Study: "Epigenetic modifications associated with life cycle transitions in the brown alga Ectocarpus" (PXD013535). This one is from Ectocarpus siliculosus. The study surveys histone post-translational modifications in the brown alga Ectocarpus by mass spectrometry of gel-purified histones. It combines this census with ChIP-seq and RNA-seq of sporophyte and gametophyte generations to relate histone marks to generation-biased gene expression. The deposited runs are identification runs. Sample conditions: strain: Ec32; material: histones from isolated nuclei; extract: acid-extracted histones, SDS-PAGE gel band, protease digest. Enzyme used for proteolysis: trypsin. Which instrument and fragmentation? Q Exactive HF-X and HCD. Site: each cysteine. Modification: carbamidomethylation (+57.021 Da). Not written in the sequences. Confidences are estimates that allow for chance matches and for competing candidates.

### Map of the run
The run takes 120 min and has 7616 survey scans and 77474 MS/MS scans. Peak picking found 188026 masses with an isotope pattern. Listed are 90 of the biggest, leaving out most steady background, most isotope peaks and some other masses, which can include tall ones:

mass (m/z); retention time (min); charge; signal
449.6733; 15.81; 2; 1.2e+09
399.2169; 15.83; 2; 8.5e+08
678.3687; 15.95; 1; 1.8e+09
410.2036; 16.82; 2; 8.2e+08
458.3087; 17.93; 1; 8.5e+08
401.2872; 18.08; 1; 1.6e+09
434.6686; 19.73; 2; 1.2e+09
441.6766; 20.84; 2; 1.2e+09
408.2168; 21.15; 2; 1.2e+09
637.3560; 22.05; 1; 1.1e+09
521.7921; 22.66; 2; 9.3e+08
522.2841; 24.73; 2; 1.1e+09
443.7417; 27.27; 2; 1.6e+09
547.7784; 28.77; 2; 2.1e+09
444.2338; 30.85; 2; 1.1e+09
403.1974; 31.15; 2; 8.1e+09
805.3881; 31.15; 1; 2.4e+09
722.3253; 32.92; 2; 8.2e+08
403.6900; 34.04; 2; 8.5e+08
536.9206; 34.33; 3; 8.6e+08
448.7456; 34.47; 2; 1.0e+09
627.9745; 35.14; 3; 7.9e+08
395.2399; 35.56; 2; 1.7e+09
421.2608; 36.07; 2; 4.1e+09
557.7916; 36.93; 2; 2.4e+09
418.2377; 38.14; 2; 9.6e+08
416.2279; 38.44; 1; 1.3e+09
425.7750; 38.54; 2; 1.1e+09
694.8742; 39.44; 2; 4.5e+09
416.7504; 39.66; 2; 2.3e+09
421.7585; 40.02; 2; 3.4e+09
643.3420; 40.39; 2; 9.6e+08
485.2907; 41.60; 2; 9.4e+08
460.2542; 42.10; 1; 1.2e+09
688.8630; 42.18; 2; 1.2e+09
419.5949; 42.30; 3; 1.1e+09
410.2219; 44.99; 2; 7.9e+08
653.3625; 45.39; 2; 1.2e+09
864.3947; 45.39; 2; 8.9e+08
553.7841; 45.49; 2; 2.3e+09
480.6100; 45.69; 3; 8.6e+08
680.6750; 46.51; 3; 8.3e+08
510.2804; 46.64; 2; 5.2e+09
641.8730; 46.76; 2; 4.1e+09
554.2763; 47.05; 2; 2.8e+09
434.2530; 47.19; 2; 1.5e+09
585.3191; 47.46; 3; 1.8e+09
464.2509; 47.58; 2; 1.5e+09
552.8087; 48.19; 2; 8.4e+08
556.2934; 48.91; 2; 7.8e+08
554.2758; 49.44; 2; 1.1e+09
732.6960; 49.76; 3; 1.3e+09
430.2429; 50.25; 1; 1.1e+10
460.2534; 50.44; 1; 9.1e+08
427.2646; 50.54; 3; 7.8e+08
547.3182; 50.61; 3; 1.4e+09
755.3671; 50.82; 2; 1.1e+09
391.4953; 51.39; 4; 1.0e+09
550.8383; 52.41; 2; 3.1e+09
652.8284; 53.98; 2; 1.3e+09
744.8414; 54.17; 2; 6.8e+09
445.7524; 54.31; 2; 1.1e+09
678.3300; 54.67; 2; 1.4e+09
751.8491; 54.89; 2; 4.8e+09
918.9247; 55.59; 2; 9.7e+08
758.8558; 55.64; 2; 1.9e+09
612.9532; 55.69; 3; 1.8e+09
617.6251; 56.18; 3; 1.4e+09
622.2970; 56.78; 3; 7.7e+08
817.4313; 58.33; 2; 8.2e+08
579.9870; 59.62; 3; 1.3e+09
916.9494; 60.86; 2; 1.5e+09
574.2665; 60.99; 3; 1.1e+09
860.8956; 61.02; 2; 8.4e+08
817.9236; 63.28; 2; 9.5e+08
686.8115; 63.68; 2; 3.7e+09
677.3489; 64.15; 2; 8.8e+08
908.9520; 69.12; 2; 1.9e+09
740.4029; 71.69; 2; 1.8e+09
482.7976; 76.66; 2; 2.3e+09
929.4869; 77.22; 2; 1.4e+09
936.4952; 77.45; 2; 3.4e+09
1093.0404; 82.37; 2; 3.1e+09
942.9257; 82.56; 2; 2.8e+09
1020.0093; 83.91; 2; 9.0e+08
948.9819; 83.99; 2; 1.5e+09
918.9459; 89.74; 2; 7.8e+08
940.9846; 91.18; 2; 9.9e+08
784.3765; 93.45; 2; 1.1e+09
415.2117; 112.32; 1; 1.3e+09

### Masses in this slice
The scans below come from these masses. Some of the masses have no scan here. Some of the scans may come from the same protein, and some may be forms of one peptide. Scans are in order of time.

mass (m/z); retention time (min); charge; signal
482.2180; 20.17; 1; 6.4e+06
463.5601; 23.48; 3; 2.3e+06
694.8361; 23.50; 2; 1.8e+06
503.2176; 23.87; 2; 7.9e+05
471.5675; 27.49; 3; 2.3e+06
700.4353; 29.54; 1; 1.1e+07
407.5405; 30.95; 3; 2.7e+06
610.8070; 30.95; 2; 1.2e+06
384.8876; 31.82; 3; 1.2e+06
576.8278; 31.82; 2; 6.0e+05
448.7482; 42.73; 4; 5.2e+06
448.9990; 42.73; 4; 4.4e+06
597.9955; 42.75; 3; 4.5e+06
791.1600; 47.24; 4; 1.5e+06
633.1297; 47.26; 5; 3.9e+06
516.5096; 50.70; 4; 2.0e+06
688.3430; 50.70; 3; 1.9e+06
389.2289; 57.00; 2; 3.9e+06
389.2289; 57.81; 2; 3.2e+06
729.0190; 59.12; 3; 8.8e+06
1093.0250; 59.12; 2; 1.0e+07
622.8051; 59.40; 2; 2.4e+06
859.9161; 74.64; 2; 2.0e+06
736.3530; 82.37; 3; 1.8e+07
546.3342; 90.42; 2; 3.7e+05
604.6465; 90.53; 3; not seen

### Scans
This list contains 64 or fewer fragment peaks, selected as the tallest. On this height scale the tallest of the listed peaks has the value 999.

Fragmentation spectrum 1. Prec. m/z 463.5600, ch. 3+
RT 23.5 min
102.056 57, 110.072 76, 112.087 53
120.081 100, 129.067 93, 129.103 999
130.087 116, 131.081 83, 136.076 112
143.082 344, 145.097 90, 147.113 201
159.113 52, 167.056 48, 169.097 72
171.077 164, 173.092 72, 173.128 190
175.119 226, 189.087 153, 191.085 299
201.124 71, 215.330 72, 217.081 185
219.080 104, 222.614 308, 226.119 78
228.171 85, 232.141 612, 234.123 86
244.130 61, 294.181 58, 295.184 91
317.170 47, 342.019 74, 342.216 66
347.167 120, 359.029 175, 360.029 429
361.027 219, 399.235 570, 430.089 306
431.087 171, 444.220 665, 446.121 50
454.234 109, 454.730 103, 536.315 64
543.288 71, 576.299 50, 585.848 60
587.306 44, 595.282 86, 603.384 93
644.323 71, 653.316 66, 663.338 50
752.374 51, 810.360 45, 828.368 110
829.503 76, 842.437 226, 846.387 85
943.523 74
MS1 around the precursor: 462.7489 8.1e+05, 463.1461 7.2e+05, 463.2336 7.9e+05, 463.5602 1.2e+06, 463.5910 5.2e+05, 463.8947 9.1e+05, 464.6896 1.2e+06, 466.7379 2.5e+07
Peptide matches:
1. TDSDKPTTVPDGR (prob. 99%)
Source protein: Cytochrome c peroxidase, mitochondrial (Esi_0095_0043, D8LU51)
Fragment matches:
102.056 57 = unknown, 110.072 76 = unknown, 112.087 53 = Imm-R-NH3
120.081 100 = unknown, 129.067 93 = unknown, 129.103 999 = unknown
130.087 116 = unknown, 131.081 83 = unknown, 136.076 112 = unknown
143.082 344 = unknown, 145.097 90 = unknown, 147.113 201 = unknown
159.113 52 = unknown, 167.056 48 = unknown, 169.097 72 = unknown
171.077 164 = unknown, 173.092 72 = unknown, 173.128 190 = unknown
175.119 226 = y1, 189.087 153 = a2, 191.085 299 = unknown
201.124 71 = unknown, 215.330 72 = unknown, 217.081 185 = b2
219.080 104 = unknown, 222.614 308 = y4++, 226.119 78 = unknown
228.171 85 = unknown, 232.141 612 = y2, 234.123 86 = unknown
244.130 61 = unknown, 294.181 58 = unknown, 295.184 91 = unknown
317.170 47 = unknown, 342.019 74 = unknown, 342.216 66 = unknown
347.167 120 = y3, 359.029 175 = unknown, 360.029 429 = unknown
361.027 219 = unknown, 399.235 570 = unknown, 430.089 306 = unknown
431.087 171 = unknown, 444.220 665 = y4, 446.121 50 = unknown
454.234 109 = unknown, 454.730 103 = unknown, 536.315 64 = unknown
543.288 71 = y5, 576.299 50 = unknown, 585.848 60 = unknown
587.306 44 = unknown, 595.282 86 = unknown, 603.384 93 = unknown
644.323 71 = unknown, 653.316 66 = unknown, 663.338 50 = unknown
752.374 51 = unknown, 810.360 45 = unknown, 828.368 110 = b8-H2O
829.503 76 = unknown, 842.437 226 = y8, 846.387 85 = b8
943.523 74 = unknown

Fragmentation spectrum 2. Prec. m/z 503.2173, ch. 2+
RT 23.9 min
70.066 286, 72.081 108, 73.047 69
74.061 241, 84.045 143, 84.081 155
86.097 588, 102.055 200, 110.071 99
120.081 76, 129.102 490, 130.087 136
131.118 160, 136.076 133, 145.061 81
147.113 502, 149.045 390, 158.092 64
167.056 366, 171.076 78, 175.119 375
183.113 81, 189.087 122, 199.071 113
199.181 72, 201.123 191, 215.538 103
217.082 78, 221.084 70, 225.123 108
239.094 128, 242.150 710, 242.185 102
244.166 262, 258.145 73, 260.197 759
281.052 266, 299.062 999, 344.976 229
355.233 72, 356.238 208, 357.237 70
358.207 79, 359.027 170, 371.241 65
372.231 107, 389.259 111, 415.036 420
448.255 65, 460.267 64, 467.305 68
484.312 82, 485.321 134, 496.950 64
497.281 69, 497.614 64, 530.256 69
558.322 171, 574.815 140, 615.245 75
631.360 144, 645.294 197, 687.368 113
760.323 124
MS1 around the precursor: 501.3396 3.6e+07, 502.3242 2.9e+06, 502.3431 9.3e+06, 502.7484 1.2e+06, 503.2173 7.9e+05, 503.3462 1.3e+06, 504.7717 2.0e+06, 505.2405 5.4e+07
Peptide matches:
1. GSTDGSYYR (prob. 90%)
Source protein: PUM-HD domain-containing protein (Esi_0319_0018, D7FWZ0)
Fragment matches:
70.066 286 = unknown, 72.081 108 = unknown, 73.047 69 = unknown
74.061 241 = Imm-T, 84.045 143 = unknown, 84.081 155 = unknown
86.097 588 = unknown, 102.055 200 = unknown, 110.071 99 = unknown
120.081 76 = unknown, 129.102 490 = unknown, 130.087 136 = unknown
131.118 160 = unknown, 136.076 133 = Imm-Y, 145.061 81 = b2
147.113 502 = unknown, 149.045 390 = unknown, 158.092 64 = y1-NH3
167.056 366 = unknown, 171.076 78 = unknown, 175.119 375 = y1
183.113 81 = unknown, 189.087 122 = unknown, 199.071 113 = unknown
199.181 72 = unknown, 201.123 191 = unknown, 215.538 103 = unknown
217.082 78 = unknown, 221.084 70 = unknown, 225.123 108 = unknown
239.094 128 = unknown, 242.150 710 = unknown, 242.185 102 = unknown
244.166 262 = unknown, 258.145 73 = unknown, 260.197 759 = unknown
281.052 266 = unknown, 299.062 999 = unknown, 344.976 229 = unknown
355.233 72 = unknown, 356.238 208 = unknown, 357.237 70 = unknown
358.207 79 = unknown, 359.027 170 = unknown, 371.241 65 = unknown
372.231 107 = unknown, 389.259 111 = unknown, 415.036 420 = unknown
448.255 65 = unknown, 460.267 64 = unknown, 467.305 68 = unknown
484.312 82 = unknown, 485.321 134 = unknown, 496.950 64 = unknown
497.281 69 = unknown, 497.614 64 = unknown, 530.256 69 = unknown
558.322 171 = unknown, 574.815 140 = unknown, 615.245 75 = unknown
631.360 144 = unknown, 645.294 197 = y5, 687.368 113 = unknown
760.323 124 = y6

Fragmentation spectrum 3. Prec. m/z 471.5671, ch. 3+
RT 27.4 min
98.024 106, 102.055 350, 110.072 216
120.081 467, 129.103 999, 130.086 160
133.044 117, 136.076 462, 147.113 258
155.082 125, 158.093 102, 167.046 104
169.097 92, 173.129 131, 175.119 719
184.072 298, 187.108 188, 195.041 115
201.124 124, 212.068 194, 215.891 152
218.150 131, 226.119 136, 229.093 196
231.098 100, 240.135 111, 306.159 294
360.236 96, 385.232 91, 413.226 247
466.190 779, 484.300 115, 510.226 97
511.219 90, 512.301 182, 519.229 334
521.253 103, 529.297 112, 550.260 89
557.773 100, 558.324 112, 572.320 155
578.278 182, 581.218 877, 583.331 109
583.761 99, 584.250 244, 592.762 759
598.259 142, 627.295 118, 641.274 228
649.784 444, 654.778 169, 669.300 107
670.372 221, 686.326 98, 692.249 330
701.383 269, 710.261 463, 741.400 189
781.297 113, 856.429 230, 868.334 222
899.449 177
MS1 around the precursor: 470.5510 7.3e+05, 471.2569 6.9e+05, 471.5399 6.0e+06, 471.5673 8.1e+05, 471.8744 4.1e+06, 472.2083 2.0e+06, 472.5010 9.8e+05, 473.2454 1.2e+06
Peptide matches:
1. GSLGGGGADASSAHLR (prob. 90%)
Source protein: PUM-HD domain-containing protein (Esi_0319_0018, D7FWZ0)
Fragment matches:
98.024 106 = unknown, 102.055 350 = unknown, 110.072 216 = Imm-H
120.081 467 = unknown, 129.103 999 = unknown, 130.086 160 = unknown
133.044 117 = unknown, 136.076 462 = unknown, 147.113 258 = unknown
155.082 125 = unknown, 158.093 102 = y1-NH3, 167.046 104 = unknown
169.097 92 = unknown, 173.129 131 = unknown, 175.119 719 = y1
184.072 298 = unknown, 187.108 188 = unknown, 195.041 115 = unknown
201.124 124 = unknown, 212.068 194 = unknown, 215.891 152 = unknown
218.150 131 = unknown, 226.119 136 = unknown, 229.093 196 = unknown
231.098 100 = unknown, 240.135 111 = b3-H2O, 306.159 294 = unknown
360.236 96 = unknown, 385.232 91 = unknown, 413.226 247 = unknown
466.190 779 = unknown, 484.300 115 = unknown, 510.226 97 = unknown
511.219 90 = unknown, 512.301 182 = unknown, 519.229 334 = unknown
521.253 103 = y11++, 529.297 112 = unknown, 550.260 89 = unknown
557.773 100 = unknown, 558.324 112 = unknown, 572.320 155 = unknown
578.278 182 = y13++, 581.218 877 = unknown, 583.331 109 = y5
583.761 99 = unknown, 584.250 244 = unknown, 592.762 759 = unknown
598.259 142 = unknown, 627.295 118 = unknown, 641.274 228 = unknown
649.784 444 = unknown, 654.778 169 = unknown, 669.300 107 = unknown
670.372 221 = y6, 686.326 98 = unknown, 692.249 330 = unknown
701.383 269 = unknown, 710.261 463 = unknown, 741.400 189 = y7
781.297 113 = unknown, 856.429 230 = y8, 868.334 222 = unknown
899.449 177 = unknown

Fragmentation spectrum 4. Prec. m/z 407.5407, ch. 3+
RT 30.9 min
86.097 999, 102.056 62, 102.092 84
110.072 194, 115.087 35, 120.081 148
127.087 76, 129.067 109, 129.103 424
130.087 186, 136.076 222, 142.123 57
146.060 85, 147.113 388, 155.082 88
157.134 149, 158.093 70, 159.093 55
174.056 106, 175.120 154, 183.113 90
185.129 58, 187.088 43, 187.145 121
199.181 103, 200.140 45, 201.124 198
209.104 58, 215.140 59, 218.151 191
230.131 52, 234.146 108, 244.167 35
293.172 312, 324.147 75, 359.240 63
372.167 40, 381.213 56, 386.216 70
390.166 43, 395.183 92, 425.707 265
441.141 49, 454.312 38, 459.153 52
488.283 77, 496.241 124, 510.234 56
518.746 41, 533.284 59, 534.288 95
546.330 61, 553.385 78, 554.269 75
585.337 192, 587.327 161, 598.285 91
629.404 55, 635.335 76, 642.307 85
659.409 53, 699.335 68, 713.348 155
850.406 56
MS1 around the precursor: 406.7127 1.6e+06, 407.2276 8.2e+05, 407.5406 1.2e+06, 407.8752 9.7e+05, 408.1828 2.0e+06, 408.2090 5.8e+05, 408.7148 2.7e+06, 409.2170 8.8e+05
Peptide matches:
1. LAWHASGTYSK (prob. 99%)
Source protein: Cytochrome c peroxidase, mitochondrial (Esi_0095_0043, D8LU51)
Fragment matches:
86.097 999 = Imm-L/I, 102.056 62 = unknown, 102.092 84 = unknown
110.072 194 = Imm-H, 115.087 35 = unknown, 120.081 148 = unknown
127.087 76 = unknown, 129.067 109 = unknown, 129.103 424 = y1-H2O
130.087 186 = y1-NH3, 136.076 222 = Imm-Y, 142.123 57 = unknown
146.060 85 = unknown, 147.113 388 = y1, 155.082 88 = unknown
157.134 149 = a2, 158.093 70 = unknown, 159.093 55 = Imm-W
174.056 106 = unknown, 175.120 154 = unknown, 183.113 90 = unknown
185.129 58 = b2, 187.088 43 = unknown, 187.145 121 = unknown
199.181 103 = unknown, 200.140 45 = unknown, 201.124 198 = unknown
209.104 58 = int HA, 215.140 59 = unknown, 218.151 191 = unknown
230.131 52 = unknown, 234.146 108 = y2, 244.167 35 = unknown
293.172 312 = unknown, 324.147 75 = int WH, 359.240 63 = unknown
372.167 40 = unknown, 381.213 56 = unknown, 386.216 70 = unknown
390.166 43 = unknown, 395.183 92 = int AWH, 425.707 265 = y8++
441.141 49 = unknown, 454.312 38 = unknown, 459.153 52 = unknown
488.283 77 = unknown, 496.241 124 = unknown, 510.234 56 = y9-NH3++
518.746 41 = y9++, 533.284 59 = unknown, 534.288 95 = unknown
546.330 61 = unknown, 553.385 78 = unknown, 554.269 75 = y10++
585.337 192 = unknown, 587.327 161 = unknown, 598.285 91 = unknown
629.404 55 = unknown, 635.335 76 = unknown, 642.307 85 = y6
659.409 53 = unknown, 699.335 68 = unknown, 713.348 155 = y7
850.406 56 = y8

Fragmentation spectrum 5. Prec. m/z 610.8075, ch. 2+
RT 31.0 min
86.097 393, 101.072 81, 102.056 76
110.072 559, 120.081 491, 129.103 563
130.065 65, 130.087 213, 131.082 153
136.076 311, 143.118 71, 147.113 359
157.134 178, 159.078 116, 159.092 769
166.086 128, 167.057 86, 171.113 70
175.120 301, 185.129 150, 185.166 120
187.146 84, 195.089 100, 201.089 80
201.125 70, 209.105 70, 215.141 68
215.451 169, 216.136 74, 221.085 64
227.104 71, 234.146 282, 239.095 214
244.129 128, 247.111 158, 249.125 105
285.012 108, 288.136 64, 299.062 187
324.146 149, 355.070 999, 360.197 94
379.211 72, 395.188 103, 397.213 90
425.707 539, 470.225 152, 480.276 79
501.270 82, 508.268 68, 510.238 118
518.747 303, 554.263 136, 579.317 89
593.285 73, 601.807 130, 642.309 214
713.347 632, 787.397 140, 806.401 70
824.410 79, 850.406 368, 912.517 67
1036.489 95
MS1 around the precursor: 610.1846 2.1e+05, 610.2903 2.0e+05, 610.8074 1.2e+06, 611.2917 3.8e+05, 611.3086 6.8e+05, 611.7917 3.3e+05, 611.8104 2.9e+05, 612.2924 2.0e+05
Same neutral mass as scan 4, in a different charge state and at about the same time. The peaks in common include scan 4's y1, y2, y6, y7, y8, y8++, y9++ and y10++.
Peptide matches:
1. LAWHASGTYSK (prob. 99%)
Source protein: Cytochrome c peroxidase, mitochondrial (Esi_0095_0043, D8LU51)
Fragment matches:
86.097 393 = Imm-L/I, 101.072 81 = unknown, 102.056 76 = unknown
110.072 559 = Imm-H, 120.081 491 = unknown, 129.103 563 = y1-H2O
130.065 65 = unknown, 130.087 213 = y1-NH3, 131.082 153 = int AS-CO
136.076 311 = Imm-Y, 143.118 71 = unknown, 147.113 359 = y1
157.134 178 = a2, 159.078 116 = int AS, 159.092 769 = Imm-W
166.086 128 = unknown, 167.057 86 = unknown, 171.113 70 = unknown
175.120 301 = unknown, 185.129 150 = b2, 185.166 120 = unknown
187.146 84 = unknown, 195.089 100 = unknown, 201.089 80 = unknown
201.125 70 = unknown, 209.105 70 = int HA, 215.141 68 = unknown
215.451 169 = unknown, 216.136 74 = y2-H2O, 221.085 64 = unknown
227.104 71 = unknown, 234.146 282 = y2, 239.095 214 = unknown
244.129 128 = unknown, 247.111 158 = unknown, 249.125 105 = unknown
285.012 108 = unknown, 288.136 64 = unknown, 299.062 187 = unknown
324.146 149 = int WH, 355.070 999 = unknown, 360.197 94 = unknown
379.211 72 = unknown, 395.188 103 = unknown, 397.213 90 = y3
425.707 539 = y8++, 470.225 152 = unknown, 480.276 79 = a4
501.270 82 = unknown, 508.268 68 = b4, 510.238 118 = y9-NH3++
518.747 303 = y9++, 554.263 136 = y10++, 579.317 89 = unknown
593.285 73 = unknown, 601.807 130 = precursor-H2O++, 642.309 214 = y6
713.347 632 = y7, 787.397 140 = unknown, 806.401 70 = b8-H2O
824.410 79 = b8, 850.406 368 = y8, 912.517 67 = unknown
1036.489 95 = y9

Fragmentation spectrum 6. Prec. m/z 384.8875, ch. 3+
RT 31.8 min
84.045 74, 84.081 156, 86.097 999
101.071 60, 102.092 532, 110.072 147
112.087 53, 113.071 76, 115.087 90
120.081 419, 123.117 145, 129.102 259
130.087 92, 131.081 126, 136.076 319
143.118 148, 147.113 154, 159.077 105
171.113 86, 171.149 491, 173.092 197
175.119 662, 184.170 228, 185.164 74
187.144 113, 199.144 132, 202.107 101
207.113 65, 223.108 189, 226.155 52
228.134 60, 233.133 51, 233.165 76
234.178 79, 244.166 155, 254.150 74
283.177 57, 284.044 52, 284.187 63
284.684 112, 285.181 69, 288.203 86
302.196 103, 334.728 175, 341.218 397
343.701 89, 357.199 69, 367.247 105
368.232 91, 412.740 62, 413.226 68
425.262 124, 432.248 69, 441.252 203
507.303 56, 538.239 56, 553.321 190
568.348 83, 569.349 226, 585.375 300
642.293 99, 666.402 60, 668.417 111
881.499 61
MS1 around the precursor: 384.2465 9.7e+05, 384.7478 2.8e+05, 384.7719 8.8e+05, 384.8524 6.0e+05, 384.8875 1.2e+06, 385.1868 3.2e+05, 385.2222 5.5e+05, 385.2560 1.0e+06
Peptide matches:
1. GTIGGTIQHIR (prob. 99%)
Source protein: Cytochrome c peroxidase, mitochondrial (Esi_0095_0043, D8LU51)
Fragment matches:
84.045 74 = Imm-Q-NH3, 84.081 156 = unknown, 86.097 999 = Imm-L/I
101.071 60 = Imm-Q, 102.092 532 = unknown, 110.072 147 = Imm-H
112.087 53 = Imm-R-NH3, 113.071 76 = unknown, 115.087 90 = unknown
120.081 419 = unknown, 123.117 145 = unknown, 129.102 259 = unknown
130.087 92 = unknown, 131.081 126 = a2, 136.076 319 = unknown
143.118 148 = unknown, 147.113 154 = unknown, 159.077 105 = b2
171.113 86 = unknown, 171.149 491 = unknown, 173.092 197 = unknown
175.119 662 = y1, 184.170 228 = unknown, 185.164 74 = unknown
187.144 113 = unknown, 199.144 132 = unknown, 202.107 101 = unknown
207.113 65 = unknown, 223.108 189 = unknown, 226.155 52 = unknown
228.134 60 = int IGG, 233.133 51 = unknown, 233.165 76 = unknown
234.178 79 = unknown, 244.166 155 = a3, 254.150 74 = b3-H2O
283.177 57 = unknown, 284.044 52 = unknown, 284.187 63 = unknown
284.684 112 = unknown, 285.181 69 = unknown, 288.203 86 = y2
302.196 103 = unknown, 334.728 175 = unknown, 341.218 397 = unknown
343.701 89 = unknown, 357.199 69 = unknown, 367.247 105 = unknown
368.232 91 = unknown, 412.740 62 = y7++, 413.226 68 = unknown
425.262 124 = y3, 432.248 69 = y8-H2O++, 441.252 203 = y8++
507.303 56 = unknown, 538.239 56 = unknown, 553.321 190 = y4
568.348 83 = unknown, 569.349 226 = unknown, 585.375 300 = unknown
642.293 99 = unknown, 666.402 60 = y5, 668.417 111 = unknown
881.499 61 = y8

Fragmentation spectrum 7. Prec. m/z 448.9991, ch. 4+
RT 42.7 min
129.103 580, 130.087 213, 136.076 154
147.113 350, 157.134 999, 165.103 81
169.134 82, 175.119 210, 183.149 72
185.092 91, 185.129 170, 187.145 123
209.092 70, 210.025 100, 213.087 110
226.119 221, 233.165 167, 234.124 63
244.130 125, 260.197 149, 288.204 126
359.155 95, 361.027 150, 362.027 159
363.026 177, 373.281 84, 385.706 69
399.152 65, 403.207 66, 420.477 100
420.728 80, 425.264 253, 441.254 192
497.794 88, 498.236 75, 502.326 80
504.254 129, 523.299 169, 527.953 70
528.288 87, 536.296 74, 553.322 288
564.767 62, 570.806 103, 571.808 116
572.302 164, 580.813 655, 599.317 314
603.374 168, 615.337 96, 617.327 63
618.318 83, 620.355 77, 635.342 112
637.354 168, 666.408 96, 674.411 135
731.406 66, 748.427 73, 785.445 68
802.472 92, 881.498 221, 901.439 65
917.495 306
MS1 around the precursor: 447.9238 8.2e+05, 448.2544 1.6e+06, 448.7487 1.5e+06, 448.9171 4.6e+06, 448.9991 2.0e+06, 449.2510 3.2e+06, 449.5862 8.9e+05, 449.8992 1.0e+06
Peptide matches:
1. LPDADKGTIGGTIQHIR with an M+1 precursor (prob. 99%)
Source protein: Cytochrome c peroxidase, mitochondrial (Esi_0095_0043, D8LU51)
Fragment matches:
129.103 580 = unknown, 130.087 213 = unknown, 136.076 154 = unknown
147.113 350 = unknown, 157.134 999 = unknown, 165.103 81 = unknown
169.134 82 = unknown, 175.119 210 = y1, 183.149 72 = a2
185.092 91 = unknown, 185.129 170 = unknown, 187.145 123 = unknown
209.092 70 = unknown, 210.025 100 = unknown, 213.087 110 = unknown
226.119 221 = unknown, 233.165 167 = unknown, 234.124 63 = unknown
244.130 125 = unknown, 260.197 149 = unknown, 288.204 126 = y2
359.155 95 = unknown, 361.027 150 = unknown, 362.027 159 = unknown
363.026 177 = unknown, 373.281 84 = unknown, 385.706 69 = unknown
399.152 65 = unknown, 403.207 66 = unknown, 420.477 100 = y16++++
420.728 80 = y16++++ 13C, 425.264 253 = y3, 441.254 192 = y8++
497.794 88 = y9++, 498.236 75 = unknown, 502.326 80 = unknown
504.254 129 = unknown, 523.299 169 = unknown, 527.953 70 = y15+++
528.288 87 = y15+++ 13C, 536.296 74 = y4-NH3, 553.322 288 = y4
564.767 62 = unknown, 570.806 103 = unknown, 571.808 116 = unknown
572.302 164 = unknown, 580.813 655 = unknown, 599.317 314 = unknown
603.374 168 = unknown, 615.337 96 = unknown, 617.327 63 = unknown
618.318 83 = unknown, 620.355 77 = unknown, 635.342 112 = unknown
637.354 168 = unknown, 666.408 96 = y5, 674.411 135 = unknown
731.406 66 = unknown, 748.427 73 = unknown, 785.445 68 = unknown
802.472 92 = unknown, 881.498 221 = y8, 901.439 65 = unknown
917.495 306 = unknown

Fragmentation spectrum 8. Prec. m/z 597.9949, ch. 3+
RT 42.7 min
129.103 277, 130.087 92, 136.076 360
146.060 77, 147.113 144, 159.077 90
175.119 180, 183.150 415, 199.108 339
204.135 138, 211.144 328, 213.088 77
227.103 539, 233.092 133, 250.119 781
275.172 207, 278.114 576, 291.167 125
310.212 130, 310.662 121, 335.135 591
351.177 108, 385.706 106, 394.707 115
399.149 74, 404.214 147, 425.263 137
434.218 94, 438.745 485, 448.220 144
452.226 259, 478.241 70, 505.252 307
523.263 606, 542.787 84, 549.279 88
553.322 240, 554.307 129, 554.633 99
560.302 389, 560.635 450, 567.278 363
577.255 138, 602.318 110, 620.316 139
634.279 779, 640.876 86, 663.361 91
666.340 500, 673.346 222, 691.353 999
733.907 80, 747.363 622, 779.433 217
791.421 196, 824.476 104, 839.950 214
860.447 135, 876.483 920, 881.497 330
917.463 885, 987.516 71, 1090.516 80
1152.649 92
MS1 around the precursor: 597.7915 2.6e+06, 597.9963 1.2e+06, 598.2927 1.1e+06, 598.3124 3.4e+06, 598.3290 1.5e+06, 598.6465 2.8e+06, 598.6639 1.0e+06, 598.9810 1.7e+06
Compared with scan 6, the neutral mass is about 639.32 Da heavier. Recurring here: scan 6's y1, y3, y4 and y8.
Peptide matches:
1. LPDADKGTIGGTIQHIR (prob. 90%)
Source protein: Cytochrome c peroxidase, mitochondrial (Esi_0095_0043, D8LU51)
Fragment matches:
129.103 277 = unknown, 130.087 92 = unknown, 136.076 360 = unknown
146.060 77 = unknown, 147.113 144 = unknown, 159.077 90 = unknown
175.119 180 = y1, 183.150 415 = a2, 199.108 339 = unknown
204.135 138 = unknown, 211.144 328 = b2, 213.088 77 = unknown
227.103 539 = unknown, 233.092 133 = unknown, 250.119 781 = unknown
275.172 207 = unknown, 278.114 576 = unknown, 291.167 125 = unknown
310.212 130 = unknown, 310.662 121 = unknown, 335.135 591 = unknown
351.177 108 = unknown, 385.706 106 = unknown, 394.707 115 = unknown
399.149 74 = unknown, 404.214 147 = unknown, 425.263 137 = y3
434.218 94 = unknown, 438.745 485 = unknown, 448.220 144 = unknown
452.226 259 = unknown, 478.241 70 = unknown, 505.252 307 = unknown
523.263 606 = unknown, 542.787 84 = unknown, 549.279 88 = unknown
553.322 240 = y4, 554.307 129 = unknown, 554.633 99 = unknown
560.302 389 = y16+++, 560.635 450 = y16+++ 13C, 567.278 363 = unknown
577.255 138 = unknown, 602.318 110 = unknown, 620.316 139 = unknown
634.279 779 = unknown, 640.876 86 = y12++, 663.361 91 = unknown
666.340 500 = unknown, 673.346 222 = unknown, 691.353 999 = unknown
733.907 80 = y14++, 747.363 622 = unknown, 779.433 217 = unknown
791.421 196 = y15++, 824.476 104 = y7, 839.950 214 = y16++
860.447 135 = unknown, 876.483 920 = unknown, 881.497 330 = y8
917.463 885 = unknown, 987.516 71 = unknown, 1090.516 80 = unknown
1152.649 92 = y11
Further peaks fit a co-eluting peptide: AAAHTAPAPEPLVYEAGK (3+), giving y1 147.113, y2 204.135, y3 275.172, b4 351.177, y4 404.214, b5 452.226, b6 523.263, y5 567.278, b7 620.316, b8 691.353, y7 779.433, y8 876.483

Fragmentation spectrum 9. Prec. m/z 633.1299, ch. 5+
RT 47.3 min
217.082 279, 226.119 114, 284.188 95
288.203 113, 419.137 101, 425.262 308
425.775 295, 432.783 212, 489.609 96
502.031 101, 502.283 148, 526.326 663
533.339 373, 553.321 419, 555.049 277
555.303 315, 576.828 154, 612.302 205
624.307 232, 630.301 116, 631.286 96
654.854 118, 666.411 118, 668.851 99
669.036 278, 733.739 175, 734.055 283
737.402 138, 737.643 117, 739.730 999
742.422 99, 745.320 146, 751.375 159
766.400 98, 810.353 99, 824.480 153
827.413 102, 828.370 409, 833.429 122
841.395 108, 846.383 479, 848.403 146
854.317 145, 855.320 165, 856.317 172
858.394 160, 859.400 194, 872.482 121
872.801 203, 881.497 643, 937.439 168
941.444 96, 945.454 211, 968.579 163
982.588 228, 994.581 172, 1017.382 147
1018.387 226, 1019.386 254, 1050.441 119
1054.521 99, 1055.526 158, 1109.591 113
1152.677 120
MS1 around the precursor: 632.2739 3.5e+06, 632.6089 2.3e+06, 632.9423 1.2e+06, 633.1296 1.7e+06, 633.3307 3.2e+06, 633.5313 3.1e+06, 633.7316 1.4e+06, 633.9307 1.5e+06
Against scan 8, this peptide measures about 1369.65 Da heavier. Recurring here: that scan's y3, y4, y7 and y8.
Peptide matches:
1. TDSDKPTTVPDGRLPDADKGTIGGTIQHIR (prob. 99%)
Source protein: Cytochrome c peroxidase, mitochondrial (Esi_0095_0043, D8LU51)
Fragment matches:
217.082 279 = b2, 226.119 114 = unknown, 284.188 95 = unknown
288.203 113 = y2, 419.137 101 = b4, 425.262 308 = y3
425.775 295 = unknown, 432.783 212 = unknown, 489.609 96 = y14+++
502.031 101 = unknown, 502.283 148 = unknown, 526.326 663 = unknown
533.339 373 = unknown, 553.321 419 = y4, 555.049 277 = unknown
555.303 315 = unknown, 576.828 154 = y11++, 612.302 205 = unknown
624.307 232 = unknown, 630.301 116 = unknown, 631.286 96 = unknown
654.854 118 = unknown, 666.411 118 = y5, 668.851 99 = unknown
669.036 278 = y19+++, 733.739 175 = unknown, 734.055 283 = unknown
737.402 138 = unknown, 737.643 117 = unknown, 739.730 999 = y21+++
742.422 99 = unknown, 745.320 146 = unknown, 751.375 159 = unknown
766.400 98 = unknown, 810.353 99 = unknown, 824.480 153 = y7
827.413 102 = unknown, 828.370 409 = b8-H2O, 833.429 122 = unknown
841.395 108 = unknown, 846.383 479 = b8, 848.403 146 = unknown
854.317 145 = unknown, 855.320 165 = unknown, 856.317 172 = unknown
858.394 160 = unknown, 859.400 194 = unknown, 872.482 121 = unknown
872.801 203 = unknown, 881.497 643 = y8, 937.439 168 = unknown
941.444 96 = b18++, 945.454 211 = b9, 968.579 163 = unknown
982.588 228 = unknown, 994.581 172 = y9, 1017.382 147 = unknown
1018.387 226 = unknown, 1019.386 254 = unknown, 1050.441 119 = unknown
1054.521 99 = unknown, 1055.526 158 = unknown, 1109.591 113 = unknown
1152.677 120 = unknown
Further peaks fit a co-eluting peptide: AFHQQTQPVIDYYER (3+), giving y5 745.320, b7 841.395, y6 858.394, y8 1054.521

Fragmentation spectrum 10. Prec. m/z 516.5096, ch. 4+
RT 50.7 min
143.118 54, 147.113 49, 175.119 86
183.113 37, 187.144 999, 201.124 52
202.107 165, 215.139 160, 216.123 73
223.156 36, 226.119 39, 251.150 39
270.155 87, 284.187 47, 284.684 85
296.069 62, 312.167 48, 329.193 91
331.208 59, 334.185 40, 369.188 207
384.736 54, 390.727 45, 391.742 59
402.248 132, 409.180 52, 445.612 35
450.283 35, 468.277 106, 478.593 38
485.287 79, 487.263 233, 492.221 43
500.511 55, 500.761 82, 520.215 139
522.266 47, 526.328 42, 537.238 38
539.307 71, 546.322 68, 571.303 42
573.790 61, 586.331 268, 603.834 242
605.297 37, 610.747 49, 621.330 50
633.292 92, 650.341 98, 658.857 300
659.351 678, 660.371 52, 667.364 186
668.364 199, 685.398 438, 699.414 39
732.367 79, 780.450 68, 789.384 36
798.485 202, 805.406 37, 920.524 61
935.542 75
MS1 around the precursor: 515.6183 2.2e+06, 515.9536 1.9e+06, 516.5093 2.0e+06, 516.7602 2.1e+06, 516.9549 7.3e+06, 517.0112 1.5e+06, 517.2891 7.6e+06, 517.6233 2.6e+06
Peptide matches:
1. M[Oxidation]GFTDREM[Oxidation]VALIGAHAVGR (prob. 90%)
Source protein: Cytochrome c peroxidase, mitochondrial (Esi_0095_0043, D8LU51)
Fragment matches:
143.118 54 = unknown, 147.113 49 = unknown, 175.119 86 = y1
183.113 37 = unknown, 187.144 999 = unknown, 201.124 52 = unknown
202.107 165 = unknown, 215.139 160 = unknown, 216.123 73 = unknown
223.156 36 = unknown, 226.119 39 = unknown, 251.150 39 = unknown
270.155 87 = y5++, 284.187 47 = unknown, 284.684 85 = unknown
296.069 62 = unknown, 312.167 48 = unknown, 329.193 91 = unknown
331.208 59 = y3, 334.185 40 = y7++, 369.188 207 = unknown
384.736 54 = unknown, 390.727 45 = y8++, 391.742 59 = unknown
402.248 132 = y4, 409.180 52 = unknown, 445.612 35 = unknown
450.283 35 = unknown, 468.277 106 = unknown, 478.593 38 = unknown
485.287 79 = unknown, 487.263 233 = unknown, 492.221 43 = unknown
500.511 55 = precursor-CH4SO++++, 500.761 82 = precursor-CH4SO++++ 13C, 520.215 139 = unknown
522.266 47 = unknown, 526.328 42 = unknown, 537.238 38 = unknown
539.307 71 = y5, 546.322 68 = unknown, 571.303 42 = y16+++
573.790 61 = unknown, 586.331 268 = unknown, 603.834 242 = unknown
605.297 37 = unknown, 610.747 49 = unknown, 621.330 50 = unknown
633.292 92 = b11-H2O++, 650.341 98 = y7-NH3, 658.857 300 = unknown
659.351 678 = unknown, 660.371 52 = unknown, 667.364 186 = y7
668.364 199 = unknown, 685.398 438 = unknown, 699.414 39 = unknown
732.367 79 = unknown, 780.450 68 = y8, 789.384 36 = unknown
798.485 202 = unknown, 805.406 37 = unknown, 920.524 61 = unknown
935.542 75 = unknown

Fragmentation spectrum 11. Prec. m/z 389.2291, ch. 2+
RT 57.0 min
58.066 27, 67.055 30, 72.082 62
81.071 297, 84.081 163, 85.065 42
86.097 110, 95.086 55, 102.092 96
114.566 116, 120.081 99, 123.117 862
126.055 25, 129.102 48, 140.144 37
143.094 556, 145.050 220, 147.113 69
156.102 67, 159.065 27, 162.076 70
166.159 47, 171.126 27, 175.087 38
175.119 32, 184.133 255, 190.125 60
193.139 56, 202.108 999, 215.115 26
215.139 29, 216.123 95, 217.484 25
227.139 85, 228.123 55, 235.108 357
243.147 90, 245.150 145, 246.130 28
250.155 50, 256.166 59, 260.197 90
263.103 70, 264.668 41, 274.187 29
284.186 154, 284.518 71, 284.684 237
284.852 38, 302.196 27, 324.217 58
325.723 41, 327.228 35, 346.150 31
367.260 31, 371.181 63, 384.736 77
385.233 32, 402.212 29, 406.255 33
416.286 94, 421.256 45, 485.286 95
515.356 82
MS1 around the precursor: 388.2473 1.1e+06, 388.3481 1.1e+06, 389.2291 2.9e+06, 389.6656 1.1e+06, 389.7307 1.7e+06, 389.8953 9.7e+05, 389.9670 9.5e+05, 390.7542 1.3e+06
Peptide matches: no peptide assigned

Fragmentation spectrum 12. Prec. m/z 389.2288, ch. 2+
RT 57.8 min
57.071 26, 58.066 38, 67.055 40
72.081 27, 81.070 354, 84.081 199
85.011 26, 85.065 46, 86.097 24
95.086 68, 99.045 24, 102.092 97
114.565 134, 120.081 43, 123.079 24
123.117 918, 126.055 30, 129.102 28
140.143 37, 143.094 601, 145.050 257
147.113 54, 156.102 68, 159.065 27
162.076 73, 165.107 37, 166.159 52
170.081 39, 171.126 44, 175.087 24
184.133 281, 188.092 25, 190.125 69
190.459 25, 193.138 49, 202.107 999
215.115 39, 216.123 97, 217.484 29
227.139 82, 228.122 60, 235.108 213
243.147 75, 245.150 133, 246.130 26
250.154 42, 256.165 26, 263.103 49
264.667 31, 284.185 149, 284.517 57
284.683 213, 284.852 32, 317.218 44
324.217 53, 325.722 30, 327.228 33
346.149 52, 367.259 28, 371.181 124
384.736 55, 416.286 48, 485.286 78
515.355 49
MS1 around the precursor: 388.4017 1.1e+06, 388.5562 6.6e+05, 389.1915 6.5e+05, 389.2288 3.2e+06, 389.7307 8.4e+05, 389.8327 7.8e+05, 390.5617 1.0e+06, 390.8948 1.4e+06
Peptide matches:
1. DFVVGLK (prob. 55%)
Source protein: Cytochrome c peroxidase, mitochondrial (Esi_0095_0043, D8LU51), if the peptide is right
Fragment matches:
57.071 26 = unknown, 58.066 38 = unknown, 67.055 40 = unknown
72.081 27 = Imm-V, 81.070 354 = unknown, 84.081 199 = Imm-K-NH3
85.011 26 = unknown, 85.065 46 = unknown, 86.097 24 = Imm-L/I
95.086 68 = unknown, 99.045 24 = unknown, 102.092 97 = unknown
114.565 134 = unknown, 120.081 43 = Imm-F, 123.079 24 = unknown
123.117 918 = unknown, 126.055 30 = unknown, 129.102 28 = y1-H2O
140.143 37 = unknown, 143.094 601 = unknown, 145.050 257 = unknown
147.113 54 = y1, 156.102 68 = unknown, 159.065 27 = unknown
162.076 73 = unknown, 165.107 37 = unknown, 166.159 52 = unknown
170.081 39 = unknown, 171.126 44 = unknown, 175.087 24 = unknown
184.133 281 = unknown, 188.092 25 = unknown, 190.125 69 = unknown
190.459 25 = unknown, 193.138 49 = unknown, 202.107 999 = unknown
215.115 39 = unknown, 216.123 97 = unknown, 217.484 29 = unknown
227.139 82 = unknown, 228.122 60 = unknown, 235.108 213 = a2
243.147 75 = unknown, 245.150 133 = unknown, 246.130 26 = unknown
250.154 42 = unknown, 256.165 26 = unknown, 263.103 49 = b2
264.667 31 = unknown, 284.185 149 = unknown, 284.517 57 = unknown
284.683 213 = unknown, 284.852 32 = unknown, 317.218 44 = y3
324.217 53 = unknown, 325.722 30 = unknown, 327.228 33 = unknown
346.149 52 = unknown, 367.259 28 = unknown, 371.181 124 = unknown
384.736 55 = unknown, 416.286 48 = y4, 485.286 78 = unknown
515.355 49 = y5

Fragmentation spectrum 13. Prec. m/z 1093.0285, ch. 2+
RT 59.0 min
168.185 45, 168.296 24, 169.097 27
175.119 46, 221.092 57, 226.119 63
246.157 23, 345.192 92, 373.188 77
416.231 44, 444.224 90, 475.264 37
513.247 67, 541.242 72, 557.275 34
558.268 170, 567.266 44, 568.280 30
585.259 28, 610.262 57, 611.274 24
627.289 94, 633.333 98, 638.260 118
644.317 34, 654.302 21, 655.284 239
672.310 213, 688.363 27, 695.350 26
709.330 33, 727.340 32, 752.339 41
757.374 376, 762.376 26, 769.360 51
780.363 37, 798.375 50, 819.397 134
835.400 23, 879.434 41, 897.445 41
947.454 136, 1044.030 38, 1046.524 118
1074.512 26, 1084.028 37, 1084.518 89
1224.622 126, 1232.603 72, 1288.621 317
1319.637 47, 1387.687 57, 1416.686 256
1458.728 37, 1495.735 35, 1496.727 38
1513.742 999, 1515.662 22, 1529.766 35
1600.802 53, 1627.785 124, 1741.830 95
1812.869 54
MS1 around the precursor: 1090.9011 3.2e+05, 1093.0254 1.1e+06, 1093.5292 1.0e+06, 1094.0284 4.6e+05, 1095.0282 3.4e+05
Peptide matches:
1. GDGAGAGVAAAVPGEAVM[Oxidation]GEGLGAGK (prob. 90%)
Source protein: Uncharacterized protein (Esi_0024_0034, D8LJ37)
Fragment matches:
168.185 45 = unknown, 168.296 24 = unknown, 169.097 27 = unknown
175.119 46 = unknown, 221.092 57 = unknown, 226.119 63 = unknown
246.157 23 = unknown, 345.192 92 = unknown, 373.188 77 = unknown
416.231 44 = unknown, 444.224 90 = unknown, 475.264 37 = unknown
513.247 67 = unknown, 541.242 72 = unknown, 557.275 34 = unknown
558.268 170 = unknown, 567.266 44 = unknown, 568.280 30 = unknown
585.259 28 = b8, 610.262 57 = unknown, 611.274 24 = unknown
627.289 94 = unknown, 633.333 98 = unknown, 638.260 118 = unknown
644.317 34 = unknown, 654.302 21 = unknown, 655.284 239 = unknown
672.310 213 = unknown, 688.363 27 = y8, 695.350 26 = unknown
709.330 33 = b10-H2O, 727.340 32 = b10, 752.339 41 = unknown
757.374 376 = unknown, 762.376 26 = unknown, 769.360 51 = unknown
780.363 37 = b11-H2O, 798.375 50 = b11, 819.397 134 = unknown
835.400 23 = y9, 879.434 41 = b12-H2O, 897.445 41 = b12
947.454 136 = unknown, 1044.030 38 = unknown, 1046.524 118 = unknown
1074.512 26 = unknown, 1084.028 37 = precursor-H2O++, 1084.518 89 = precursor-NH3++
1224.622 126 = y14-CH4SO, 1232.603 72 = unknown, 1288.621 317 = y14
1319.637 47 = unknown, 1387.687 57 = y15, 1416.686 256 = unknown
1458.728 37 = y16, 1495.735 35 = unknown, 1496.727 38 = unknown
1513.742 999 = unknown, 1515.662 22 = unknown, 1529.766 35 = y17
1600.802 53 = y18, 1627.785 124 = unknown, 1741.830 95 = unknown
1812.869 54 = unknown

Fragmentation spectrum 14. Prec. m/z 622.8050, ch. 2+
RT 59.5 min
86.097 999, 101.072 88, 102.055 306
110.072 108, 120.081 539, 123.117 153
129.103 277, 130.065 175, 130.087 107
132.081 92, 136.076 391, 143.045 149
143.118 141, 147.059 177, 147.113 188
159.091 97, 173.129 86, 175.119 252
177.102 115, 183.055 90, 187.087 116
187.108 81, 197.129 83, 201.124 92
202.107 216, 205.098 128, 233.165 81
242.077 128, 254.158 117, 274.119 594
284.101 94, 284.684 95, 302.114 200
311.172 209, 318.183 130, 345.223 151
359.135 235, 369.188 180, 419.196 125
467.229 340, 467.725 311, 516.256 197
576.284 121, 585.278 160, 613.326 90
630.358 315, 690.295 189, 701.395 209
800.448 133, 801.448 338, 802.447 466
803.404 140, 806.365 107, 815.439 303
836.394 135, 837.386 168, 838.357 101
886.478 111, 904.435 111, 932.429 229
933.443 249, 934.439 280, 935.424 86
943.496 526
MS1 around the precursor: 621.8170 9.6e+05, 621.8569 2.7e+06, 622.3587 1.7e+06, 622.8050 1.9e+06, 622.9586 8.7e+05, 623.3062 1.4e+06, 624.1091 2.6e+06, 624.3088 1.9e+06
Peptide matches:
1. DWGANAGLDVAR (prob. 99%)
Source protein: Cytochrome c peroxidase, mitochondrial (Esi_0095_0043, D8LU51)
Fragment matches:
86.097 999 = Imm-L/I, 101.072 88 = unknown, 102.055 306 = unknown
110.072 108 = unknown, 120.081 539 = unknown, 123.117 153 = unknown
129.103 277 = unknown, 130.065 175 = unknown, 130.087 107 = unknown
132.081 92 = unknown, 136.076 391 = unknown, 143.045 149 = unknown
143.118 141 = unknown, 147.059 177 = unknown, 147.113 188 = unknown
159.091 97 = Imm-W, 173.129 86 = unknown, 175.119 252 = y1
177.102 115 = unknown, 183.055 90 = unknown, 187.087 116 = unknown
187.108 81 = unknown, 197.129 83 = unknown, 201.124 92 = unknown
202.107 216 = unknown, 205.098 128 = unknown, 233.165 81 = unknown
242.077 128 = unknown, 254.158 117 = unknown, 274.119 594 = a2
284.101 94 = b2-H2O, 284.684 95 = unknown, 302.114 200 = b2
311.172 209 = unknown, 318.183 130 = unknown, 345.223 151 = y3
359.135 235 = b3, 369.188 180 = unknown, 419.196 125 = unknown
467.229 340 = unknown, 467.725 311 = unknown, 516.256 197 = unknown
576.284 121 = unknown, 585.278 160 = unknown, 613.326 90 = y6-NH3
630.358 315 = y6, 690.295 189 = unknown, 701.395 209 = y7
800.448 133 = unknown, 801.448 338 = unknown, 802.447 466 = unknown
803.404 140 = unknown, 806.365 107 = unknown, 815.439 303 = y8
836.394 135 = unknown, 837.386 168 = unknown, 838.357 101 = unknown
886.478 111 = y9, 904.435 111 = unknown, 932.429 229 = unknown
933.443 249 = unknown, 934.439 280 = unknown, 935.424 86 = unknown
943.496 526 = y10

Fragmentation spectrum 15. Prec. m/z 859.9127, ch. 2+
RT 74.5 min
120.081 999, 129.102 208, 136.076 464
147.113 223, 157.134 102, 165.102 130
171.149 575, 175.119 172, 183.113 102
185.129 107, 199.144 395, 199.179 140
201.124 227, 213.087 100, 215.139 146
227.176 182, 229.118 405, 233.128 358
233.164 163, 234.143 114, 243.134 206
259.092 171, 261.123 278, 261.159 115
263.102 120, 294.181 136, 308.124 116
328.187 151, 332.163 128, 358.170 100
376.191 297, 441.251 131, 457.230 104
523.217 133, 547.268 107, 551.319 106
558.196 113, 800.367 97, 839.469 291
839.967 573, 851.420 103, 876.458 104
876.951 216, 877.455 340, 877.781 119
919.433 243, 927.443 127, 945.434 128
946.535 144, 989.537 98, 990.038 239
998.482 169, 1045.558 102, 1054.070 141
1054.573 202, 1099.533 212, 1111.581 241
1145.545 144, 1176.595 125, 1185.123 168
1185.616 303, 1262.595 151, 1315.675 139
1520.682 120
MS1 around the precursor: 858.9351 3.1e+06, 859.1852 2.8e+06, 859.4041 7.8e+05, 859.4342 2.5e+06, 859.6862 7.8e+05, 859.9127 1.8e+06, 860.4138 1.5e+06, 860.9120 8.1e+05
Peptide matches:
1. VVEEYTADEELFFK (prob. 99%)
Source protein: Cytochrome c peroxidase, mitochondrial (Esi_0095_0043, D8LU51)
Fragment matches:
120.081 999 = Imm-F, 129.102 208 = y1-H2O, 136.076 464 = Imm-Y
147.113 223 = y1, 157.134 102 = unknown, 165.102 130 = unknown
171.149 575 = a2, 175.119 172 = unknown, 183.113 102 = unknown
185.129 107 = unknown, 199.144 395 = b2, 199.179 140 = unknown
201.124 227 = unknown, 213.087 100 = unknown, 215.139 146 = unknown
227.176 182 = unknown, 229.118 405 = unknown, 233.128 358 = unknown
233.164 163 = unknown, 234.143 114 = unknown, 243.134 206 = unknown
259.092 171 = unknown, 261.123 278 = unknown, 261.159 115 = unknown
263.102 120 = unknown, 294.181 136 = y2, 308.124 116 = unknown
328.187 151 = b3, 332.163 128 = unknown, 358.170 100 = unknown
376.191 297 = unknown, 441.251 131 = y3, 457.230 104 = b4
523.217 133 = unknown, 547.268 107 = unknown, 551.319 106 = unknown
558.196 113 = unknown, 800.367 97 = unknown, 839.469 291 = unknown
839.967 573 = unknown, 851.420 103 = unknown, 876.458 104 = unknown
876.951 216 = unknown, 877.455 340 = unknown, 877.781 119 = unknown
919.433 243 = unknown, 927.443 127 = y7, 945.434 128 = unknown
946.535 144 = unknown, 989.537 98 = unknown, 990.038 239 = unknown
998.482 169 = y8, 1045.558 102 = unknown, 1054.070 141 = unknown
1054.573 202 = unknown, 1099.533 212 = y9, 1111.581 241 = unknown
1145.545 144 = unknown, 1176.595 125 = unknown, 1185.123 168 = unknown
1185.616 303 = unknown, 1262.595 151 = y10, 1315.675 139 = unknown
1520.682 120 = y12

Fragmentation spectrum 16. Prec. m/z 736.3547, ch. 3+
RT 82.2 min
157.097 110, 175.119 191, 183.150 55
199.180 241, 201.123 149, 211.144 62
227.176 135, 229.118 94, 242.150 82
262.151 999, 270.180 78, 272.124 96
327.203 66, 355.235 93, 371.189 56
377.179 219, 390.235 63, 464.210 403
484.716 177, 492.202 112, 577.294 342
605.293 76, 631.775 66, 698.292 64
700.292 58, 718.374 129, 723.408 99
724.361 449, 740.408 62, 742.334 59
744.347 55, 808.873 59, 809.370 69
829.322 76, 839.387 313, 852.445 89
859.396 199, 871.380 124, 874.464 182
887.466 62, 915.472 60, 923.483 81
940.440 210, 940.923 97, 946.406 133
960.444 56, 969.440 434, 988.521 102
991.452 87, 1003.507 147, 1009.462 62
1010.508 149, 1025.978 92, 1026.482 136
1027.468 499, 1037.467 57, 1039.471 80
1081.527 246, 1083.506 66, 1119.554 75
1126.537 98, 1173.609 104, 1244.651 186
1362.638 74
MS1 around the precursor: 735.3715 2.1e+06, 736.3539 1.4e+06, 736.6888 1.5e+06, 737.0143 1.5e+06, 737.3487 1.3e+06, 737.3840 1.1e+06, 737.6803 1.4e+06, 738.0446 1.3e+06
Peptide matches: no reliable match

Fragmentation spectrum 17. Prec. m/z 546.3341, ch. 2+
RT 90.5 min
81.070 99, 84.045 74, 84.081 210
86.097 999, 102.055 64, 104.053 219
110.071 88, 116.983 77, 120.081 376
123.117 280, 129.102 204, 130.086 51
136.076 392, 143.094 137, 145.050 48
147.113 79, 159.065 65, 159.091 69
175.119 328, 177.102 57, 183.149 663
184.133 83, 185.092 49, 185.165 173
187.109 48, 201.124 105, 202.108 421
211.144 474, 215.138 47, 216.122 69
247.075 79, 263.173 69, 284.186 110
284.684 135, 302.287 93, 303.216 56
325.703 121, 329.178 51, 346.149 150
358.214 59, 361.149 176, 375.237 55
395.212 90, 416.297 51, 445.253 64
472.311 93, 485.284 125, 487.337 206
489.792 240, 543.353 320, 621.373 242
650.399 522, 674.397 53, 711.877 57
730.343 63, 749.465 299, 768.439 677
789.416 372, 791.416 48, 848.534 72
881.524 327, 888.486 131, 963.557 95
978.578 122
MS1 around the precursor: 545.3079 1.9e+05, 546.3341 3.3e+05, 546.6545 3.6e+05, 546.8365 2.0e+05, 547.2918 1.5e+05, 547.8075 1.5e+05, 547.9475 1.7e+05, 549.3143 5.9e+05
Peptide matches:
1. LPIFSFLVR (prob. 99%)
Source protein: Aminotransferase class V domain-containing protein (Esi_0211_0029, D7FR81)
Fragment matches:
81.070 99 = unknown, 84.045 74 = unknown, 84.081 210 = unknown
86.097 999 = Imm-L/I, 102.055 64 = unknown, 104.053 219 = unknown
110.071 88 = unknown, 116.983 77 = unknown, 120.081 376 = Imm-F
123.117 280 = unknown, 129.102 204 = unknown, 130.086 51 = unknown
136.076 392 = unknown, 143.094 137 = unknown, 145.050 48 = unknown
147.113 79 = unknown, 159.065 65 = unknown, 159.091 69 = unknown
175.119 328 = y1, 177.102 57 = unknown, 183.149 663 = a2
184.133 83 = unknown, 185.092 49 = unknown, 185.165 173 = unknown
187.109 48 = unknown, 201.124 105 = unknown, 202.108 421 = unknown
211.144 474 = b2, 215.138 47 = unknown, 216.122 69 = unknown
247.075 79 = unknown, 263.173 69 = unknown, 284.186 110 = unknown
284.684 135 = unknown, 302.287 93 = unknown, 303.216 56 = unknown
325.703 121 = unknown, 329.178 51 = unknown, 346.149 150 = unknown
358.214 59 = int PIF, 361.149 176 = unknown, 375.237 55 = unknown
395.212 90 = unknown, 416.297 51 = unknown, 445.253 64 = unknown
472.311 93 = unknown, 485.284 125 = unknown, 487.337 206 = unknown
489.792 240 = y8++, 543.353 320 = unknown, 621.373 242 = y5
650.399 522 = unknown, 674.397 53 = unknown, 711.877 57 = unknown
730.343 63 = unknown, 749.465 299 = unknown, 768.439 677 = y6
789.416 372 = unknown, 791.416 48 = unknown, 848.534 72 = unknown
881.524 327 = y7, 888.486 131 = unknown, 963.557 95 = unknown
978.578 122 = y8

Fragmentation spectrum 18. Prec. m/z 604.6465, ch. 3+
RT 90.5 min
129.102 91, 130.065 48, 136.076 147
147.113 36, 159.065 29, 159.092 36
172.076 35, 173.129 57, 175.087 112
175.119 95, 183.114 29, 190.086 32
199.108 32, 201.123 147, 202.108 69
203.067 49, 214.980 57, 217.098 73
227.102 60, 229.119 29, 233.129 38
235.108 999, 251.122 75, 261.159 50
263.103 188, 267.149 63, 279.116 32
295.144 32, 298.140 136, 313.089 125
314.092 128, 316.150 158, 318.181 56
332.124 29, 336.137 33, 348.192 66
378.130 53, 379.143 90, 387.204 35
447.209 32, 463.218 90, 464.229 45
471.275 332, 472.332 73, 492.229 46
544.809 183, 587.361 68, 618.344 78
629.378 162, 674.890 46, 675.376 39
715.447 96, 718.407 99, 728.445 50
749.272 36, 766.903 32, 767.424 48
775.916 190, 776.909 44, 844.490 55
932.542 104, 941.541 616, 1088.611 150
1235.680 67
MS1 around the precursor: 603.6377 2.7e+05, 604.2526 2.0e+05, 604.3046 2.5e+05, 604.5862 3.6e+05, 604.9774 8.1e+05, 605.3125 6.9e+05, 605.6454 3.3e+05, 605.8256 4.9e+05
Peptide matches: no confident match

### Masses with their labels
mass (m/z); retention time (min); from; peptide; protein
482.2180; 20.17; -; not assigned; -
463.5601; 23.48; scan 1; TDSDKPTTVPDGR; Cytochrome c peroxidase, mitochondrial (D8LU51)
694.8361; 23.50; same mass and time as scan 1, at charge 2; TDSDKPTTVPDGR; Cytochrome c peroxidase, mitochondrial (D8LU51)
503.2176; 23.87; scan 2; GSTDGSYYR; PUM-HD domain-containing protein (D7FWZ0)
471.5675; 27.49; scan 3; GSLGGGGADASSAHLR; PUM-HD domain-containing protein (D7FWZ0)
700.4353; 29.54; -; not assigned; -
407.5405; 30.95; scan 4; LAWHASGTYSK; Cytochrome c peroxidase, mitochondrial (D8LU51)
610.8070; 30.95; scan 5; LAWHASGTYSK; Cytochrome c peroxidase, mitochondrial (D8LU51)
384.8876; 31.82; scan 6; GTIGGTIQHIR; Cytochrome c peroxidase, mitochondrial (D8LU51)
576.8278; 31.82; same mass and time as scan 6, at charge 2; GTIGGTIQHIR; Cytochrome c peroxidase, mitochondrial (D8LU51)
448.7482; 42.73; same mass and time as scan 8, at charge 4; LPDADKGTIGGTIQHIR; Cytochrome c peroxidase, mitochondrial (D8LU51)
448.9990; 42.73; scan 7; LPDADKGTIGGTIQHIR with an M+1 precursor; Cytochrome c peroxidase, mitochondrial (D8LU51)
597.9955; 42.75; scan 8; LPDADKGTIGGTIQHIR; Cytochrome c peroxidase, mitochondrial (D8LU51)
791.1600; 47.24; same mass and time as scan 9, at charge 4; TDSDKPTTVPDGRLPDADKGTIGGTIQHIR; Cytochrome c peroxidase, mitochondrial (D8LU51)
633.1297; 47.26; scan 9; TDSDKPTTVPDGRLPDADKGTIGGTIQHIR; Cytochrome c peroxidase, mitochondrial (D8LU51)
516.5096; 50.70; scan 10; M[Oxidation]GFTDREM[Oxidation]VALIGAHAVGR; Cytochrome c peroxidase, mitochondrial (D8LU51)
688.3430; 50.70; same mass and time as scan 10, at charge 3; M[Oxidation]GFTDREM[Oxidation]VALIGAHAVGR; Cytochrome c peroxidase, mitochondrial (D8LU51)
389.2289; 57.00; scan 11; not assigned; -
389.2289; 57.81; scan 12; DFVVGLK (uncertain); Cytochrome c peroxidase, mitochondrial (D8LU51), if the peptide is right
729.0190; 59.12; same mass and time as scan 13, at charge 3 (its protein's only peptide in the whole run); GDGAGAGVAAAVPGEAVM[Oxidation]GEGLGAGK; Uncharacterized protein (D8LJ37) (rests on one peptide)
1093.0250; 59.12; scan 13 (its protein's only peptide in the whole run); GDGAGAGVAAAVPGEAVM[Oxidation]GEGLGAGK; Uncharacterized protein (D8LJ37) (rests on one peptide)
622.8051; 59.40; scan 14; DWGANAGLDVAR; Cytochrome c peroxidase, mitochondrial (D8LU51)
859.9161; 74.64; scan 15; VVEEYTADEELFFK; Cytochrome c peroxidase, mitochondrial (D8LU51)
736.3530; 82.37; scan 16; not assigned; -
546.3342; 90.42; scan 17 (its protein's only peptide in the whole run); LPIFSFLVR; Aminotransferase class V domain-containing protein (D7FR81) (rests on one peptide)
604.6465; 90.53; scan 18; not assigned; -

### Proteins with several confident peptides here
- Scans 1, 4, 5, 6, 7, 8, 9, 10, 14 and 15: 8 peptides of Cytochrome c peroxidase, mitochondrial (Esi_0095_0043, D8LU51). These scans cover residues 111-121, 140-151, 193-222, 228-246 and 320-333 of its 372 residues. Scan 12 may belong here too.
- Scans 2 and 3: 2 peptides of PUM-HD domain-containing protein (Esi_0319_0018, D7FWZ0). These scans cover residues 147-171 of its 543 residues.